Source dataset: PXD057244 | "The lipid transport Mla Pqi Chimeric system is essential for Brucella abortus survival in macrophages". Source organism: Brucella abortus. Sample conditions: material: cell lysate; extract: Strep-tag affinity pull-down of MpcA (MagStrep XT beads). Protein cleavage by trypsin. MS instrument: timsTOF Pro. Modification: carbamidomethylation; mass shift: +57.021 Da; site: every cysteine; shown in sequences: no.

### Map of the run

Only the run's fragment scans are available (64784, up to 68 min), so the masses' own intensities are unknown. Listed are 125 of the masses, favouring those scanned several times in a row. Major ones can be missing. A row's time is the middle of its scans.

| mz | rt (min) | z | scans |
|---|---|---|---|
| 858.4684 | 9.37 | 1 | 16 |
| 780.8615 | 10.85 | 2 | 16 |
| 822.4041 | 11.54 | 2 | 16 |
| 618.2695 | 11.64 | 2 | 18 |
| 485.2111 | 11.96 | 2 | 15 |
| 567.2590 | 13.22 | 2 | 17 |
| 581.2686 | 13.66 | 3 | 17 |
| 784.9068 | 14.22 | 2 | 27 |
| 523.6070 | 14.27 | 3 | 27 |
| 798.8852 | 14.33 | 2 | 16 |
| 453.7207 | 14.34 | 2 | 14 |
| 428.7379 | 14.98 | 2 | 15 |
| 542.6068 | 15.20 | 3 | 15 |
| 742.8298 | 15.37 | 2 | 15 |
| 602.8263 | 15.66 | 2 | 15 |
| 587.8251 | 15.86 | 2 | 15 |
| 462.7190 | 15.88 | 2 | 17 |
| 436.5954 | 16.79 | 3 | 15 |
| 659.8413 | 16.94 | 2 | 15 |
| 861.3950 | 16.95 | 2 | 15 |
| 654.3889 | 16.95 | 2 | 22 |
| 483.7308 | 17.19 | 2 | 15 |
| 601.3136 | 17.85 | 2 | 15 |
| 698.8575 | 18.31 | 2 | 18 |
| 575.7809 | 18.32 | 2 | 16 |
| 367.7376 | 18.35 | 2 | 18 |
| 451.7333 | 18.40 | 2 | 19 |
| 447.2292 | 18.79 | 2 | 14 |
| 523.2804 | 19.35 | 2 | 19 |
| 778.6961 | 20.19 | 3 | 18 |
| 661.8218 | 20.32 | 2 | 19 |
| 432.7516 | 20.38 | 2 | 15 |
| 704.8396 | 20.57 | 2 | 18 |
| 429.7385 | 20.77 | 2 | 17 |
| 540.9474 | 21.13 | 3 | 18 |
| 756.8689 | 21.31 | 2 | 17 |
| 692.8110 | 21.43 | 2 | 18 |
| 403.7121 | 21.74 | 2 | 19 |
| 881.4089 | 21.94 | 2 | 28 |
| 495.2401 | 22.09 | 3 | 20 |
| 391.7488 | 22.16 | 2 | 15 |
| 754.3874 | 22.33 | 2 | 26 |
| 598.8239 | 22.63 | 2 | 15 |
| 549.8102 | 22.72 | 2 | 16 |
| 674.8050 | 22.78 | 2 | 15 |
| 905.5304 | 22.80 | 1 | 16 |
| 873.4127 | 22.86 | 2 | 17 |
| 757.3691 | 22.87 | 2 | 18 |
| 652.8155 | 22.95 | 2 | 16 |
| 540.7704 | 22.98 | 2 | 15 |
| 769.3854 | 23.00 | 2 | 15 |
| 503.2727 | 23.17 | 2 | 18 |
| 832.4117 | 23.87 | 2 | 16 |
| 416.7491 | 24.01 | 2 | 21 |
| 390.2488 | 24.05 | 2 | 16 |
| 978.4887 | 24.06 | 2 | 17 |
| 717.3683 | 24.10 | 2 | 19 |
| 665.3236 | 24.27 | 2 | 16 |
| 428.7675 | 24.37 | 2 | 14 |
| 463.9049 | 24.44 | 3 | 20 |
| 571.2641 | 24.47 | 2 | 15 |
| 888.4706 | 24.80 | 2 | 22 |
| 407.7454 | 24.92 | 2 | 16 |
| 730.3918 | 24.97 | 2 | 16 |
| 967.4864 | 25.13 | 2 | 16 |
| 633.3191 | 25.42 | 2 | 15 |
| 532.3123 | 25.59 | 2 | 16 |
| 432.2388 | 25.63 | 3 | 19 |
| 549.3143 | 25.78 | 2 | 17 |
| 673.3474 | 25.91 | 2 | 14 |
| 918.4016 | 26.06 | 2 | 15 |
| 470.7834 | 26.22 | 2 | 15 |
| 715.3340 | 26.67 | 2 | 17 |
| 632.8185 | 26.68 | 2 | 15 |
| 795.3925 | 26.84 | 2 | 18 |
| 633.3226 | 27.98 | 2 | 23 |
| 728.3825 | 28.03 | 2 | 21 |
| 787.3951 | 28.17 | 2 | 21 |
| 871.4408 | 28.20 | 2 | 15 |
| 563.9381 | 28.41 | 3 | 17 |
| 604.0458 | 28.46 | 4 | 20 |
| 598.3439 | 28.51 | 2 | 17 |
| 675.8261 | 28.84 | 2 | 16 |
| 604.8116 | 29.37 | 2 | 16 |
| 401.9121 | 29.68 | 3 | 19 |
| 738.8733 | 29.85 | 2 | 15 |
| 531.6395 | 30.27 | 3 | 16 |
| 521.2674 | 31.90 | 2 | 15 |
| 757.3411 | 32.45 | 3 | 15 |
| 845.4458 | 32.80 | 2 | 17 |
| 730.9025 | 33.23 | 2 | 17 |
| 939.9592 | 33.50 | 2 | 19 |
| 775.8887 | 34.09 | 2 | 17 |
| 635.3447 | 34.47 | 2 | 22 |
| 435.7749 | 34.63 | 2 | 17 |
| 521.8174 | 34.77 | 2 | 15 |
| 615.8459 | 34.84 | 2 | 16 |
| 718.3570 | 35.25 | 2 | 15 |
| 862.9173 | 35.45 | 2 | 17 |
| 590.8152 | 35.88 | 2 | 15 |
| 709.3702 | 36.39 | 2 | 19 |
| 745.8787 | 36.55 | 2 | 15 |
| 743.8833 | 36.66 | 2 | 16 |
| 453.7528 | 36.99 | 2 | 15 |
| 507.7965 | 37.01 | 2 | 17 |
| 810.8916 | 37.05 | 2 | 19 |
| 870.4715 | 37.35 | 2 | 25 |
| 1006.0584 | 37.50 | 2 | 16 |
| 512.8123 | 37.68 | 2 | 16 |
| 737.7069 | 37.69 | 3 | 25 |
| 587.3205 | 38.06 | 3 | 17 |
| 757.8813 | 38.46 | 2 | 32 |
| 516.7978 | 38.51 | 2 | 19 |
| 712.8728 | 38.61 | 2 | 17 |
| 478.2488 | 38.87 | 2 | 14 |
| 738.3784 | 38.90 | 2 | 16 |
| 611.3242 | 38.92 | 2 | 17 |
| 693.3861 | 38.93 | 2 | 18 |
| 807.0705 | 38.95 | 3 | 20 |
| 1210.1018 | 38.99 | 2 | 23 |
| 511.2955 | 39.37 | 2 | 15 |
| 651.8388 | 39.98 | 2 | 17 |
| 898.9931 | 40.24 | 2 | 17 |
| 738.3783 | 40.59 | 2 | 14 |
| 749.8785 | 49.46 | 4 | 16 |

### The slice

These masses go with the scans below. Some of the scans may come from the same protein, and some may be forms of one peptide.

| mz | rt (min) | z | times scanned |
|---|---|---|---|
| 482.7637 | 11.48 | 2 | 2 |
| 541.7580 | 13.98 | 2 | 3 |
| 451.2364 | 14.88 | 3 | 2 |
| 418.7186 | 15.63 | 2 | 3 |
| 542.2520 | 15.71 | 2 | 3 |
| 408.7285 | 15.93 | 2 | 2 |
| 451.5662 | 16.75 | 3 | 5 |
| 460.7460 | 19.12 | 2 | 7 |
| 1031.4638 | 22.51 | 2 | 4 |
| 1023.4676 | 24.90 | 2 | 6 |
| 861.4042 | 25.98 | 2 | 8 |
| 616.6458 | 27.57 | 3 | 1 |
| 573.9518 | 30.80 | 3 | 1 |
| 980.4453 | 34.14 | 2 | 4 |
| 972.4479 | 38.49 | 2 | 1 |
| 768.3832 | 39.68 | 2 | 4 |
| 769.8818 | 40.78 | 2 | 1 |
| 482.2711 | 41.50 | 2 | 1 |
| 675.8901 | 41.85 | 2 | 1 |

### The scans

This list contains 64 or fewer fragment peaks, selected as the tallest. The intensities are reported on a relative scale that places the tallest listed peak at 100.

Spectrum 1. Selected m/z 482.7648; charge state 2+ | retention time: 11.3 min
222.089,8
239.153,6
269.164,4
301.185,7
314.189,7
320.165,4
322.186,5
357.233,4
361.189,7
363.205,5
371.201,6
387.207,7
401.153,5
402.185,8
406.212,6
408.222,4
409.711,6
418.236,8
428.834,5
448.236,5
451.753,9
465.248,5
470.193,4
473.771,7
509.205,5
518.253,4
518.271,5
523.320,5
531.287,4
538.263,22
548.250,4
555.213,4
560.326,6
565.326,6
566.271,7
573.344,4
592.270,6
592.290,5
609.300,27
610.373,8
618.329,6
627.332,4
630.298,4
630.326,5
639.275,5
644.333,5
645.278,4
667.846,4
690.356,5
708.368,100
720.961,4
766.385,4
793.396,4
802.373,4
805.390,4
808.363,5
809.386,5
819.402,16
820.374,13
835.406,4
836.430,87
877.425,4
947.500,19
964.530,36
Peak labels: 239.15 = b2-H2O, 409.71 = y7-H2O^2, 538.26 = y4, 592.27 = y5-NH3, 609.30 = y5, 690.36 = y6-H2O, 708.37 = y6, 819.40 = y7-NH3, 836.43 = y7
Best candidate: KQVAFTDR (very strong, 99%)

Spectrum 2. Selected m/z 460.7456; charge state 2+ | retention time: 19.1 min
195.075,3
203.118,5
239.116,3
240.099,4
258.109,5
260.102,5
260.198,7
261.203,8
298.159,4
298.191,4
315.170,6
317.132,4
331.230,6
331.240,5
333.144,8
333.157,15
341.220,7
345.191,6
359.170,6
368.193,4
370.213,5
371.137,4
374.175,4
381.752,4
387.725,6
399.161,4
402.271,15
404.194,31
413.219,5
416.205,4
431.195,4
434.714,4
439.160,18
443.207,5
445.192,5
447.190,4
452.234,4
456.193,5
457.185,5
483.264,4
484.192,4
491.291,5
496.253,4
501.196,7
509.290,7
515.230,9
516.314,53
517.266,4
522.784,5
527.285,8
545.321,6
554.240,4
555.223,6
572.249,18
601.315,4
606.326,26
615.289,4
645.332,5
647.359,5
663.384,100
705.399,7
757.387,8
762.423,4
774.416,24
Peak labels: 240.10 = b2-H2O, 258.11 = b2, 260.20 = y2, 331.23 = y3, 333.16 = internal FNA, 402.27 = y4, 404.19 = internal FNAA, 452.23 = parent-NH3^2, 516.31 = y5, 572.25 = b5-H2O, 663.38 = y6, 774.42 = y7-NH3
Best candidate: EQFNAAIK (very strong, 99%)

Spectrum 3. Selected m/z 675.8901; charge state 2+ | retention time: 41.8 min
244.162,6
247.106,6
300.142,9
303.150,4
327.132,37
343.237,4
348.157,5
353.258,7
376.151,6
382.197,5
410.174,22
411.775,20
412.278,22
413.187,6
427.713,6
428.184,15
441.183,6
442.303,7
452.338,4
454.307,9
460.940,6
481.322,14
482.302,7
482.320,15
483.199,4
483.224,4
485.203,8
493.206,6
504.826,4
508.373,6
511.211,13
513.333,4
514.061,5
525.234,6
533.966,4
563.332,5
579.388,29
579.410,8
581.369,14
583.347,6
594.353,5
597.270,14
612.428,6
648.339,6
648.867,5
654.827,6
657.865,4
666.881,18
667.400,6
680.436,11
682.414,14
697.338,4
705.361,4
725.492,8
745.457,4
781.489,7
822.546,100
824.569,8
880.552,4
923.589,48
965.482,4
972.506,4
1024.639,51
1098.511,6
Peak labels: 244.16 = y2, 327.13 = b2, 343.24 = y3, 410.17 = b3-H2O, 411.78 = y8^2, 412.28 = y8^2 isotope, 428.18 = b3, 442.30 = y4, 511.21 = b4-H2O, 579.39 = internal PLAVVV, 594.35 = y11^2, 666.88 = parent-H2O^2, 725.49 = y7, 822.55 = y8, 923.59 = y9, 1024.64 = y10
Best candidate: YYTTPLAVVVPK (very strong, 99%)

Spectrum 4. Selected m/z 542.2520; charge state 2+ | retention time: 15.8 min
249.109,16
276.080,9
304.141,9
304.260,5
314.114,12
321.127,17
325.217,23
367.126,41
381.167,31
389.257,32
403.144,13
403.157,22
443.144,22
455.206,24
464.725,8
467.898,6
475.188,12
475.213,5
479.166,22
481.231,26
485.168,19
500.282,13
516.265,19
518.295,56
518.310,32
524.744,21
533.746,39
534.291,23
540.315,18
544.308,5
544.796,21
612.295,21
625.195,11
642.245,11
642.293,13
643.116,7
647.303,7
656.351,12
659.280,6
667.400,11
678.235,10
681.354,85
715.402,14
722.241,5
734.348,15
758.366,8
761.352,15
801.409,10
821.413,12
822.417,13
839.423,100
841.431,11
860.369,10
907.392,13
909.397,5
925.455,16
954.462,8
Peak labels: 389.26 = y3, 403.14 = b4, 500.28 = y4-H2O, 518.30 = y4, 533.75 = parent-NH3^2, 678.24 = b6-NH3, 681.35 = y5, 821.41 = y7-H2O, 839.42 = y7, 909.40 = b8, 954.46 = y8
Best candidate: EN(deam)GTYETIR (very strong, 99%)

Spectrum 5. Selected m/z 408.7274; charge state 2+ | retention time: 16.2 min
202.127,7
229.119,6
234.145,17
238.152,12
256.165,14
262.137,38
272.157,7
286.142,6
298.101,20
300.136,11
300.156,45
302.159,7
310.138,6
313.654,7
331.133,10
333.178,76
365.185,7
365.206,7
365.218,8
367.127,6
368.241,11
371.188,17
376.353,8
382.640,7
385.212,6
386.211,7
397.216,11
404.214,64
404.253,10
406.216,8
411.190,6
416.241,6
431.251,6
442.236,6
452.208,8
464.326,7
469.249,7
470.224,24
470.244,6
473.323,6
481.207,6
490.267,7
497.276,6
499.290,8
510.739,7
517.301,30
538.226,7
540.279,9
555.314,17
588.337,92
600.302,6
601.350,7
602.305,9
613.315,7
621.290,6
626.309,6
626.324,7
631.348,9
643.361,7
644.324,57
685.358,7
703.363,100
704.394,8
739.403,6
Peak labels: 229.12 = b2, 256.17 = internal ALA, 262.14 = y2, 272.16 = a3, 300.16 = b3, 333.18 = y3, 386.21 = y4-H2O, 404.21 = y4, 499.29 = y5-H2O, 517.30 = y5, 555.31 = b6, 588.34 = y6, 685.36 = y7-H2O, 703.36 = y7
Best candidate: LDALAADK (very strong, 99%)

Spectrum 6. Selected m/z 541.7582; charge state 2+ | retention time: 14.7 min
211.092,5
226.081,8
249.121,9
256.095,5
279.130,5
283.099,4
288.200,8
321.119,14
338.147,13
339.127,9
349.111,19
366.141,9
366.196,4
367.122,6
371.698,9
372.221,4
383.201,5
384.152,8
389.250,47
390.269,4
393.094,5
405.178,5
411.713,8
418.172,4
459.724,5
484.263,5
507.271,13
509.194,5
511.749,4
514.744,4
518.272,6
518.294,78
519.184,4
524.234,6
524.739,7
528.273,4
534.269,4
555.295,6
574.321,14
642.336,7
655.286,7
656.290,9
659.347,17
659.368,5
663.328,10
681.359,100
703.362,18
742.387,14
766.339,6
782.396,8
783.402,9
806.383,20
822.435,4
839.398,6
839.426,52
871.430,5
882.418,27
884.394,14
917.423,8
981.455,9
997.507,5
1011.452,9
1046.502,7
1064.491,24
Compared with scan 4, this peptide measures about 0.99 Da lighter. The peaks in common include that scan's y3, y4, y5 and y7.
Peak labels: 226.08 = b2-H2O, 283.10 = b3-H2O, 288.20 = y2, 372.22 = y3-NH3, 384.15 = b4-H2O, 389.25 = y3, 518.29 = y4, 681.36 = y5, 782.40 = y6, 839.43 = y7
Best candidate: ENGTYETIR (very strong, 99%)

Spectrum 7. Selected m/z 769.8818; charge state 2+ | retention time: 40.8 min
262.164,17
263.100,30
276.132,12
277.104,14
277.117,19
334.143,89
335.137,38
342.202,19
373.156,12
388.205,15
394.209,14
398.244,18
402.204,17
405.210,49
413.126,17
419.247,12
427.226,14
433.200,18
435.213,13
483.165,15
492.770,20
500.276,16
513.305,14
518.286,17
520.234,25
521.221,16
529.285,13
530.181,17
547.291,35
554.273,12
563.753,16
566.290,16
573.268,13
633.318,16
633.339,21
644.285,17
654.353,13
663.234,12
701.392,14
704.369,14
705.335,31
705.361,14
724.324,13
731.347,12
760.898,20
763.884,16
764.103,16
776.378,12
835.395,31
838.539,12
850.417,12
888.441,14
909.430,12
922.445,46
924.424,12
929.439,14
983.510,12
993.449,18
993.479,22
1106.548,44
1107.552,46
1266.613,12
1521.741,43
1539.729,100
Peak labels: 263.10 = b2, 334.14 = b3, 405.21 = a4, 433.20 = b4, 520.23 = y4, 633.32 = y5, 704.37 = b7, 835.40 = b8, 888.44 = b9-H2O, 922.45 = y8, 993.48 = y9, 1106.55 = y10, 1107.55 = y10 isotope
Best candidate: FDAVIASMAITDER (very strong, 98%)

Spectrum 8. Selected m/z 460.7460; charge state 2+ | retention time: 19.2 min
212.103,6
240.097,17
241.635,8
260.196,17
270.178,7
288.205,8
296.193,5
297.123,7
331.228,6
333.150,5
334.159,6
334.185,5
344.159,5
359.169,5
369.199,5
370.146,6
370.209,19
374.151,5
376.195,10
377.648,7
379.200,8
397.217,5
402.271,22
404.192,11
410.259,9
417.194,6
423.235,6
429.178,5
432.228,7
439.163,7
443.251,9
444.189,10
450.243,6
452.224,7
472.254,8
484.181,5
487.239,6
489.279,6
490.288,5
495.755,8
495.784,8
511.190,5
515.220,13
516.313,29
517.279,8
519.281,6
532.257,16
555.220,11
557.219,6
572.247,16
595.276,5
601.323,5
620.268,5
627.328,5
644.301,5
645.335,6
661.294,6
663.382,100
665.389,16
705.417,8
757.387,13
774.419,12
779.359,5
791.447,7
Same precursor as scan 2 and at about the same time. Shared peaks include scan 2's y2, y4, y5 and y6.
Peak labels: 240.10 = b2-H2O, 260.20 = y2, 370.21 = internal NAAI, 402.27 = y4, 404.19 = internal FNAA, 516.31 = y5, 572.25 = b5-H2O, 661.29 = b6, 663.38 = y6, 774.42 = y7-NH3, 791.45 = y7
Best candidate: EQFNAAIK (very strong, 99%)

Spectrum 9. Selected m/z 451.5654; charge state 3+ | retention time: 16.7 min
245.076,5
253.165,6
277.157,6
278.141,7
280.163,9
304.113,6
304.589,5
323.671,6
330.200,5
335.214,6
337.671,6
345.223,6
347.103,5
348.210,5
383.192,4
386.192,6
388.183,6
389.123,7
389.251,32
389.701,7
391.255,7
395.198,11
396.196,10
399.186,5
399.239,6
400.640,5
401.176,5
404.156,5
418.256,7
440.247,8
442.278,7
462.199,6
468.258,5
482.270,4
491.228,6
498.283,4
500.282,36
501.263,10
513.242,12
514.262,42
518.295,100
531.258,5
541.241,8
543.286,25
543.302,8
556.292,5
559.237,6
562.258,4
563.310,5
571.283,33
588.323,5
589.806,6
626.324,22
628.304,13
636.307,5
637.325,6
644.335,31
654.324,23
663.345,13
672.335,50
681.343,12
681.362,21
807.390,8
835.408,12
Against scan 4, the neutral mass is about 269.18 Da heavier. Shared peaks include that scan's y3, y4 and y5. Shifted by that mass: that scan's b4 to 672.34 (b6 here).
Peak labels: 245.08 = internal EN(deam), 253.17 = b2-NH3, 383.19 = y6-NH3^2, 389.25 = y3, 399.24 = b3, 500.28 = y4-H2O, 501.26 = y4-NH3, 514.26 = b4, 518.30 = y4, 571.28 = b5, 644.34 = a6, 654.32 = b6-H2O, 663.35 = y5-H2O, 672.34 = b6, 681.36 = y5, 835.41 = b7
Best candidate: IREN(deam)GTYETIR (very strong, 98%)

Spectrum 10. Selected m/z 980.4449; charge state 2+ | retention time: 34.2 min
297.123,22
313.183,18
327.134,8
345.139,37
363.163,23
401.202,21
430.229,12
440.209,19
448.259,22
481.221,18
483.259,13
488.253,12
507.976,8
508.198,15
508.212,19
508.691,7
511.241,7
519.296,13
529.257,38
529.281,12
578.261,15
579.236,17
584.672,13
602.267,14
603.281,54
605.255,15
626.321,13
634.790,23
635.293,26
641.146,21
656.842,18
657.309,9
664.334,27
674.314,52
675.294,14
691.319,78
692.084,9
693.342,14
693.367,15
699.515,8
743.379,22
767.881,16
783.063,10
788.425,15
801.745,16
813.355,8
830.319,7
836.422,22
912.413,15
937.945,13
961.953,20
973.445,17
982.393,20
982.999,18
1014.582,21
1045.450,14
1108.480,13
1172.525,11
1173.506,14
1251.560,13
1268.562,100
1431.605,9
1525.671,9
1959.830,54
Peak labels: 345.14 = internal ASEG, 401.20 = b4, 440.21 = b5-H2O, 529.26 = b6, 634.79 = y11^2, 635.29 = y11^2 isotope, 674.31 = b7-H2O, 813.36 = y7, 1251.56 = y11-NH3, 1268.56 = y11, 1431.61 = y12
Best candidate: IASEGAYPPFNYM(ox)SPDGK (weak, 60%)

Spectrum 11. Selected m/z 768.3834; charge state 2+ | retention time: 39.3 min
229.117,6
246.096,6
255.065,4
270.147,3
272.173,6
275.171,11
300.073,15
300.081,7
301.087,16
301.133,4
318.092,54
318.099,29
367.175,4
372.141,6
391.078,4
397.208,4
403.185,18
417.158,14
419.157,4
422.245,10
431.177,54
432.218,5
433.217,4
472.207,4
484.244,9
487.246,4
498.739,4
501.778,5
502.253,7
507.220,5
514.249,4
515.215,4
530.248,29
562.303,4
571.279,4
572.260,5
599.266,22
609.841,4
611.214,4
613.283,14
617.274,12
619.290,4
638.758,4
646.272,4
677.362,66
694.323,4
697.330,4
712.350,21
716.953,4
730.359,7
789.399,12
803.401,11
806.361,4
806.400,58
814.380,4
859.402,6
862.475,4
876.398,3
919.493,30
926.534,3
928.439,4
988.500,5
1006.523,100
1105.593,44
Peak labels: 229.12 = internal DI, 275.17 = y3, 300.08 = b3-H2O, 318.09 = b3, 403.19 = a4, 422.25 = y4, 431.18 = b4, 502.25 = a5, 530.25 = b5, 562.30 = y6-H2O, 599.27 = b6-H2O, 609.84 = y12^2, 617.27 = b6, 677.36 = y7, 712.35 = b7-H2O, 730.36 = b7, 806.40 = y8, 859.40 = b8, 919.49 = y9, 988.50 = y10-H2O, 1006.52 = y10, 1105.59 = y11
Best candidate: DSDIVSLEPSAFAGK (very strong, 99%)

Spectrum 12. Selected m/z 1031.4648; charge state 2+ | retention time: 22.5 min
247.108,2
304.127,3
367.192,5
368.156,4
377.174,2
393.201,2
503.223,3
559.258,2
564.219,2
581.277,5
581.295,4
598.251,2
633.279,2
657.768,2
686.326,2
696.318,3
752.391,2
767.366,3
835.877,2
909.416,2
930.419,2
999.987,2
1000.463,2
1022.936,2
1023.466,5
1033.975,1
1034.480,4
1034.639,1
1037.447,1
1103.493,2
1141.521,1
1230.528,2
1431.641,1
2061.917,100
Peak labels: 247.11 = b2, 304.13 = b3, 367.19 = y3, 503.22 = b5, 581.30 = y5, 696.32 = y6, 767.37 = y7, 835.88 = y16-NH3^2, 930.42 = y8, 1000.46 = b11-H2O, 1022.94 = parent-NH3^2, 1431.64 = y13, 2061.92 = parent
Best candidate: M(ox)VGAQAGTTQGNYADDVYGK (strong, 90%)

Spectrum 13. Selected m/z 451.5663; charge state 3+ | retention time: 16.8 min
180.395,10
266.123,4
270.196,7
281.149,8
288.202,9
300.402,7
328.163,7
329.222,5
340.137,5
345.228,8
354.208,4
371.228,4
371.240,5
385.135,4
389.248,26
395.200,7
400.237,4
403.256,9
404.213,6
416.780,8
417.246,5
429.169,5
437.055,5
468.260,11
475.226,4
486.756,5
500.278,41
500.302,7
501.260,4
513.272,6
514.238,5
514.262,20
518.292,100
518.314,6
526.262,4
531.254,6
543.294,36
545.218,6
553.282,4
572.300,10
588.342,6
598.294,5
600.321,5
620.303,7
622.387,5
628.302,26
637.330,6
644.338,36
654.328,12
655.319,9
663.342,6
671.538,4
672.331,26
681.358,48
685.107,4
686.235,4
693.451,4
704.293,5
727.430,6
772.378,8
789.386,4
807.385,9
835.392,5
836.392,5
The same precursor as scan 9 and at about the same time. The peaks in common include scan 9's b4, b6, b7, y3, y4 and y5.
Peak labels: 270.20 = b2, 288.20 = y2, 371.24 = a3, 389.25 = y3, 500.28 = y4-H2O, 501.26 = y4-NH3, 514.26 = b4, 518.29 = y4, 553.28 = b5-H2O, 620.30 = y10^2, 644.34 = a6, 654.33 = b6-H2O, 663.34 = y5-H2O, 672.33 = b6, 681.36 = y5, 835.39 = b7, 836.39 = b7 isotope
Best candidate: IREN(deam)GTYETIR (very strong, 98%)

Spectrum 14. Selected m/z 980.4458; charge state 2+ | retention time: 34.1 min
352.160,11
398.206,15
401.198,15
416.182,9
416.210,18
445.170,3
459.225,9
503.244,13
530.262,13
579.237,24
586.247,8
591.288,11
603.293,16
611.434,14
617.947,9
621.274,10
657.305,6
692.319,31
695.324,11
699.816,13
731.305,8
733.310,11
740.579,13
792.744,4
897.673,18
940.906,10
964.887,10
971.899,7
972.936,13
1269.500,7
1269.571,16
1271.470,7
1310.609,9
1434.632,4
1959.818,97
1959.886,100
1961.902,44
Peak labels: 398.21 = y4-H2O, 401.20 = b4, 416.21 = y4, 503.24 = y5, 586.25 = y10^2, 692.32 = b7, 1310.61 = b12
Best candidate: IASEGAYPPFNYM(ox)SPDGK (strong, 90%)

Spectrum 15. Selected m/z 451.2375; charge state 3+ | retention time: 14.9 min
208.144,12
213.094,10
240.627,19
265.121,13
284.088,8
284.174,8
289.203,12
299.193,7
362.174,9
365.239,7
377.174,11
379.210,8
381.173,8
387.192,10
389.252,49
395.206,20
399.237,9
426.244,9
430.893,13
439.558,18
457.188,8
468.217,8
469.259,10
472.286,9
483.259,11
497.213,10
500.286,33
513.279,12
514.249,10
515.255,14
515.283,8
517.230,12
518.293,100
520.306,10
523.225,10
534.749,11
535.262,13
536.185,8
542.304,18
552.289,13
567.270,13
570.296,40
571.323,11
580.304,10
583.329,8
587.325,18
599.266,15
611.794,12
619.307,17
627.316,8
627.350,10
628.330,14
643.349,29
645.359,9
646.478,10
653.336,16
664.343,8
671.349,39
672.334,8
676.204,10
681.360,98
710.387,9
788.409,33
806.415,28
Relative to scan 9, the neutral mass is about 0.98 Da lighter. The peaks in common include scan 9's b3, y3, y4 and y5. Shifted by that mass: that scan's b4 to 513.28, b5 to 570.30, b6 to 671.35.
Peak labels: 389.25 = y3, 399.24 = b3, 500.29 = y4-H2O, 513.28 = b4, 518.29 = y4, 542.30 = a5, 552.29 = b5-H2O, 570.30 = b5, 653.34 = b6-H2O, 671.35 = b6, 681.36 = y5
Best candidate: IRENGTYETIR (very strong, 99%)

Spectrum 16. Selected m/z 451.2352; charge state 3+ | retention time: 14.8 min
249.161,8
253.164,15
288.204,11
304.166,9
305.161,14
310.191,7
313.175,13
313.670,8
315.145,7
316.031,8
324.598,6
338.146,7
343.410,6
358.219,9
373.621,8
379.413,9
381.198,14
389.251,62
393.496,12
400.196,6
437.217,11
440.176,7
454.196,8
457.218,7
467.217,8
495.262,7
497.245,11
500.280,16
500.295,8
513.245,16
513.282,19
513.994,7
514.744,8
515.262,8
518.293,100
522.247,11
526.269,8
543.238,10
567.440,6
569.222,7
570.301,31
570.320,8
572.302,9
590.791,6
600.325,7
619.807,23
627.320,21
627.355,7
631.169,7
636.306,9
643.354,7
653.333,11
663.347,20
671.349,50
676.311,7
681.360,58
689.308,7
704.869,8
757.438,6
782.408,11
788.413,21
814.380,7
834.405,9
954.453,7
Same precursor as scan 15 and at about the same time. The peaks in common include scan 15's b4, b5, b6, y3, y4 and y5.
Peak labels: 253.16 = b2-NH3, 288.20 = y2, 389.25 = y3, 400.20 = internal REN, 457.22 = internal RENG, 495.26 = b4-H2O, 500.28 = y4-H2O, 513.28 = b4, 518.29 = y4, 570.30 = b5, 619.81 = y10^2, 643.35 = a6, 653.33 = b6-H2O, 663.35 = y5-H2O, 671.35 = b6, 681.36 = y5, 782.41 = y6, 834.41 = b7
Best candidate: IRENGTYETIR (very strong, 99%)

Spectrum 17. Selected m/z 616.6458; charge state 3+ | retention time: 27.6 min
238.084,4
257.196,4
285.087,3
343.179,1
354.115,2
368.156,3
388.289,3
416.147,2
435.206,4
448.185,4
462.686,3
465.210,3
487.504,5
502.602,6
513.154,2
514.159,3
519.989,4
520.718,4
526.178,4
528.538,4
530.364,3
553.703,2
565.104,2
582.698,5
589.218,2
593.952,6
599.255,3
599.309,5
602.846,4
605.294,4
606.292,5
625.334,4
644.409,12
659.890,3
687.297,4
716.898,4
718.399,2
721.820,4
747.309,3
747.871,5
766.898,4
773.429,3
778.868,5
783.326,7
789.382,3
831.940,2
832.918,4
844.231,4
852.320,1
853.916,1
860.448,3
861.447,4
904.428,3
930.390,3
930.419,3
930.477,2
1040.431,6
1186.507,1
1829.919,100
Peak labels: 257.20 = y2-H2O, 388.29 = y3, 416.15 = b4, 465.21 = b8^2, 513.15 = b5-H2O, 520.72 = b9-NH3^2, 530.36 = y5, 602.85 = y10^2, 644.41 = y6, 716.90 = y12^2, 721.82 = b13-H2O^2, 783.33 = b7-NH3, 831.94 = y14^2, 860.45 = y15^2, 1040.43 = b9-NH3, 1186.51 = b10-H2O
Best candidate: QGDDDLREQFNAAIKK (very strong, 99%)

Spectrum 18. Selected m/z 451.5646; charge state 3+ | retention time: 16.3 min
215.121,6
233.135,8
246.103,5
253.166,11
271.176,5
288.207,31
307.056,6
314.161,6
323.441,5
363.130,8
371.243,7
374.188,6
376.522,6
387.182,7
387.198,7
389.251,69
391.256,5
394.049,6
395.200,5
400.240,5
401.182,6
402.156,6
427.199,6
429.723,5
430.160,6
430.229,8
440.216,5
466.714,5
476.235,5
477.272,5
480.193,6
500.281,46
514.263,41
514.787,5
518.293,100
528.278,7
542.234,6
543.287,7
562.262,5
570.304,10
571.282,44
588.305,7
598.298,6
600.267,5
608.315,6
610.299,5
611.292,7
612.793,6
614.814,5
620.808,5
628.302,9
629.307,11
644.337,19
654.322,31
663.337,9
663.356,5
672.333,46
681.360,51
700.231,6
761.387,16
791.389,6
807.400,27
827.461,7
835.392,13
Same precursor as scan 9 and at about the same time. The peaks in common include that scan's b4, b5, b6, b7, y3, y4 and y5.
Peak labels: 253.17 = b2-NH3, 271.18 = y2-NH3, 288.21 = y2, 371.24 = a3, 389.25 = y3, 401.18 = internal REN(deam), 500.28 = y4-H2O, 514.26 = b4, 518.29 = y4, 543.29 = a5, 571.28 = b5, 611.29 = y10-H2O^2, 644.34 = a6, 654.32 = b6-H2O, 663.34 = y5-H2O, 672.33 = b6, 681.36 = y5, 807.40 = a7, 835.39 = b7
Best candidate: IREN(deam)GTYETIR (strong, 90%)

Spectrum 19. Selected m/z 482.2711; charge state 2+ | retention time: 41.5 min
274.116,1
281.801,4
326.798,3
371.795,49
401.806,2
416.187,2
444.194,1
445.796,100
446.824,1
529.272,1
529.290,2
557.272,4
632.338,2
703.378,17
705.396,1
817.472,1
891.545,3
Peak labels: 632.34 = y5, 703.38 = y6
Best candidate: FIAADWLK (strong, 90%)

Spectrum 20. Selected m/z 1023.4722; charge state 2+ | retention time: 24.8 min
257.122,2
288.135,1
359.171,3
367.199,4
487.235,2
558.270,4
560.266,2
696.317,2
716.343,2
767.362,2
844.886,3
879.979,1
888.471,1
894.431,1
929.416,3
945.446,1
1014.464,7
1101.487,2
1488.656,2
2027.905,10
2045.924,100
Compared with scan 12, this peptide measures about 15.99 Da lighter. Recurring here: scan 12's y3, y6 and y7. Moved by the same mass: scan 12's b3 to 288.14, b5 to 487.24.
Peak labels: 257.12 = internal GAQ, 288.14 = b3, 359.17 = b4, 367.20 = y3, 487.24 = b5, 558.27 = b6, 696.32 = y6, 716.34 = b8, 767.36 = y7, 945.45 = b10, 1014.46 = parent-H2O^2, 1101.49 = y10, 1488.66 = y14, 2045.92 = parent
Best candidate: MVGAQAGTTQGNYADDVYGK (strong, 90%)

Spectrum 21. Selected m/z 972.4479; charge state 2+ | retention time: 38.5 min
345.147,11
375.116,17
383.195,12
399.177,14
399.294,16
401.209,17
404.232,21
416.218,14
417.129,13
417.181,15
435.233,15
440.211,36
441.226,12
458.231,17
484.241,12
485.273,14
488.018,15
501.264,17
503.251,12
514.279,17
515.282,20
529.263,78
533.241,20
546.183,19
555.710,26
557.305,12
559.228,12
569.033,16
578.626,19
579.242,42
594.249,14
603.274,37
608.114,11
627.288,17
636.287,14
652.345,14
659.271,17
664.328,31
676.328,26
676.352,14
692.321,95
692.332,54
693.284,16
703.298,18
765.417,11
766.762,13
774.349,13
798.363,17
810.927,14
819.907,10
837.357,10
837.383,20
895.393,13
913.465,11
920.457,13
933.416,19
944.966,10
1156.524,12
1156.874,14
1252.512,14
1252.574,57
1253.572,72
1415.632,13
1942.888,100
Against scan 14, the neutral mass is about 16.00 Da lighter. Recurring here: scan 14's b7, y4 and y5.
Peak labels: 383.20 = b4-H2O, 401.21 = b4, 416.22 = y4, 440.21 = b5-H2O, 458.23 = b5, 503.25 = y5, 529.26 = b6, 692.32 = b7, 1252.57 = y11, 1253.57 = y11 isotope, 1415.63 = y12
Best candidate: IASEGAYPPFNYMSPDGK (strong, 90%)

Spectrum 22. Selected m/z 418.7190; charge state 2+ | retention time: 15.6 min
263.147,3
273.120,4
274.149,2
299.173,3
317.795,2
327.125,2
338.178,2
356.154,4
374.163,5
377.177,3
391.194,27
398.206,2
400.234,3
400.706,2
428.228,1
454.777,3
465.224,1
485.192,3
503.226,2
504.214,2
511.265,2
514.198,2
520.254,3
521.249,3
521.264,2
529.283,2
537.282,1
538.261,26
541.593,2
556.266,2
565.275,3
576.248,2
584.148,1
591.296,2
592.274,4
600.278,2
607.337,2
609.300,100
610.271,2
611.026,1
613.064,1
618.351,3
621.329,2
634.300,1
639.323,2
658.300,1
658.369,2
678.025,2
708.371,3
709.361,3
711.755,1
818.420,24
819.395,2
Against scan 1, the neutral mass is about 128.09 Da lighter. Shared peaks include that scan's y4, y5 and y6.
Peak labels: 273.12 = y2-NH3, 299.17 = b3, 374.16 = y3-NH3, 391.19 = y3, 428.23 = b4-H2O, 520.25 = y4-H2O, 529.28 = b5-H2O, 538.26 = y4, 591.30 = y5-H2O, 592.27 = y5-NH3, 609.30 = y5, 708.37 = y6
Best candidate: QVAFTDR (very strong, 99%)

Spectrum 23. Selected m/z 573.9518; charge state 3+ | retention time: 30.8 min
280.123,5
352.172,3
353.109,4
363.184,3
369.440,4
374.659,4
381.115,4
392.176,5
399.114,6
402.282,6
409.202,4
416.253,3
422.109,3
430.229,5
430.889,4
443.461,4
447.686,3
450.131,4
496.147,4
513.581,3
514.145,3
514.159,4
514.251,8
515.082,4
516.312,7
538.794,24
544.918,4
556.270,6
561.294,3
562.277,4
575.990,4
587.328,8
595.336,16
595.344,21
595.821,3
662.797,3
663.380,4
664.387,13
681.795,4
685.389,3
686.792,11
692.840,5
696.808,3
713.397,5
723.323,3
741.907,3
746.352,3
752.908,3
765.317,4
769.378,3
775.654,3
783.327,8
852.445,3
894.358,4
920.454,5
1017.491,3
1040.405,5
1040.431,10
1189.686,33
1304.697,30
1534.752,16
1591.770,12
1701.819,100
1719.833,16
Peak labels: 399.11 = b4-NH3, 514.15 = b5-NH3, 516.31 = y5, 538.79 = y9^2, 595.34 = y10^2, 663.38 = y6, 686.79 = b12-NH3^2, 783.33 = b7-NH3, 1040.43 = b9-NH3, 1304.70 = y11, 1534.75 = y13, 1591.77 = y14, 1719.83 = parent
Best candidate: QGDDDLREQFNAAIK (very strong, 99%)

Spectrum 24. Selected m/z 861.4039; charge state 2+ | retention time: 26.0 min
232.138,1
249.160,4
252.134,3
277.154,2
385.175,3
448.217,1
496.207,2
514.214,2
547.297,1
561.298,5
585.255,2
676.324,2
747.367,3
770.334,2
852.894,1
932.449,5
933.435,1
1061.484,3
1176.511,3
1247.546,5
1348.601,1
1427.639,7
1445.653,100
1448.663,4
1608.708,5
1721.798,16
Peak labels: 232.14 = y2, 249.16 = a2, 277.15 = b2, 448.22 = y4, 514.21 = internal PTADE, 561.30 = y5, 585.26 = internal PTADEA, 676.32 = y6, 747.37 = y7, 852.89 = parent-NH3^2, 932.45 = y9, 1061.48 = y10, 1176.51 = y11, 1247.55 = y12, 1348.60 = y13, 1427.64 = y14-H2O, 1445.65 = y14, 1608.71 = y15, 1721.80 = parent
Best candidate: LYPTADEANADLESGR (very strong, 99%)

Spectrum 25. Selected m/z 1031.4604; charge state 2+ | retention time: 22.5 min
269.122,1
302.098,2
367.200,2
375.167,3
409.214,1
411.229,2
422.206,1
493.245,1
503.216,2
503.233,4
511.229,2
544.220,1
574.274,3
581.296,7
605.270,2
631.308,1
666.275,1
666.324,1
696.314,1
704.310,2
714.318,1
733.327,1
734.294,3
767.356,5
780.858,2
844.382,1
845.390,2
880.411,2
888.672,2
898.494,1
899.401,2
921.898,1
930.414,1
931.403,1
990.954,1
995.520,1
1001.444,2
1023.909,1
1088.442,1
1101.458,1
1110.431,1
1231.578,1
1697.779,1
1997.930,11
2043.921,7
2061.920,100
Same precursor as scan 12 and at about the same time. Recurring here: that scan's b5, y3, y5, y6, y7 and y8.
Peak labels: 367.20 = y3, 375.17 = b4, 503.23 = b5, 574.27 = b6, 581.30 = y5, 696.31 = y6, 714.32 = b8-H2O, 767.36 = y7, 844.38 = y16^2, 899.40 = y18-H2O^2, 930.41 = y8, 1001.44 = b11-NH3, 1231.58 = b13-CH4SO, 2061.92 = parent
Best candidate: M(ox)VGAQAGTTQGNYADDVYGK (strong, 90%)

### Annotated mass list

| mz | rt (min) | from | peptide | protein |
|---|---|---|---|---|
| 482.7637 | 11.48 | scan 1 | KQVAFTDR | Amino acid ABC transporter, periplasmic amino acid-binding protein (Q578C7) |
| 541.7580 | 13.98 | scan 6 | ENGTYETIR | Amino acid ABC transporter, periplasmic amino acid-binding protein (Q578C7) |
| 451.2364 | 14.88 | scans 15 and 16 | IRENGTYETIR | Amino acid ABC transporter, periplasmic amino acid-binding protein (Q578C7) |
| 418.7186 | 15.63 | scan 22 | QVAFTDR | Amino acid ABC transporter, periplasmic amino acid-binding protein (Q578C7) |
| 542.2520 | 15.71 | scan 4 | EN(deam)GTYETIR | Amino acid ABC transporter, periplasmic amino acid-binding protein (Q578C7) |
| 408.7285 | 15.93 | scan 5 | LDALAADK | Amino acid ABC transporter, periplasmic amino acid-binding protein (Q578C7) |
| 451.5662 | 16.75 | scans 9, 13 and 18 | IREN(deam)GTYETIR | Amino acid ABC transporter, periplasmic amino acid-binding protein (Q578C7) |
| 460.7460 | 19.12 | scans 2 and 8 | EQFNAAIK | Amino acid ABC transporter, periplasmic amino acid-binding protein (Q578C7) |
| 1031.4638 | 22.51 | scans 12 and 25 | M(ox)VGAQAGTTQGNYADDVYGK | Amino acid ABC transporter, periplasmic amino acid-binding protein (Q578C7) |
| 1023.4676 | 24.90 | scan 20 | MVGAQAGTTQGNYADDVYGK | Amino acid ABC transporter, periplasmic amino acid-binding protein (Q578C7) |
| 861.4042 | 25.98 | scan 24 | LYPTADEANADLESGR | Amino acid ABC transporter, periplasmic amino acid-binding protein (Q578C7) |
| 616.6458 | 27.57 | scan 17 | QGDDDLREQFNAAIKK | Amino acid ABC transporter, periplasmic amino acid-binding protein (Q578C7) |
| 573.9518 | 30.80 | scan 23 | QGDDDLREQFNAAIK | Amino acid ABC transporter, periplasmic amino acid-binding protein (Q578C7) |
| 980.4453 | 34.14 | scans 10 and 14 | IASEGAYPPFNYM(ox)SPDGK | Amino acid ABC transporter, periplasmic amino acid-binding protein (Q578C7) |
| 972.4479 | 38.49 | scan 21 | IASEGAYPPFNYMSPDGK | Amino acid ABC transporter, periplasmic amino acid-binding protein (Q578C7) |
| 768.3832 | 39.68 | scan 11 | DSDIVSLEPSAFAGK | Amino acid ABC transporter, periplasmic amino acid-binding protein (Q578C7) |
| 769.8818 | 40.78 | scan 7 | FDAVIASMAITDER | Amino acid ABC transporter, periplasmic amino acid-binding protein (Q578C7) |
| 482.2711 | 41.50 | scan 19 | FIAADWLK | Amino acid ABC transporter, periplasmic amino acid-binding protein (Q578C7) |
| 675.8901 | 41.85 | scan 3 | YYTTPLAVVVPK | Amino acid ABC transporter, periplasmic amino acid-binding protein (Q578C7) |

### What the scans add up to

- Scans 1, 2, 3, 4, 5, 6, 7, 8, 9, 11, 12, 13, 14, 15, 16, 17, 18, 19, 20, 21, 22, 23, 24 and 25: 15 peptides of Amino acid ABC transporter, periplasmic amino acid-binding protein (BruAb2_0594, Q578C7). These scans cover residues 33-50, 89-102, 104-158, 165-196 and 222-248 of its 257 residues. Scan 10 may belong here too.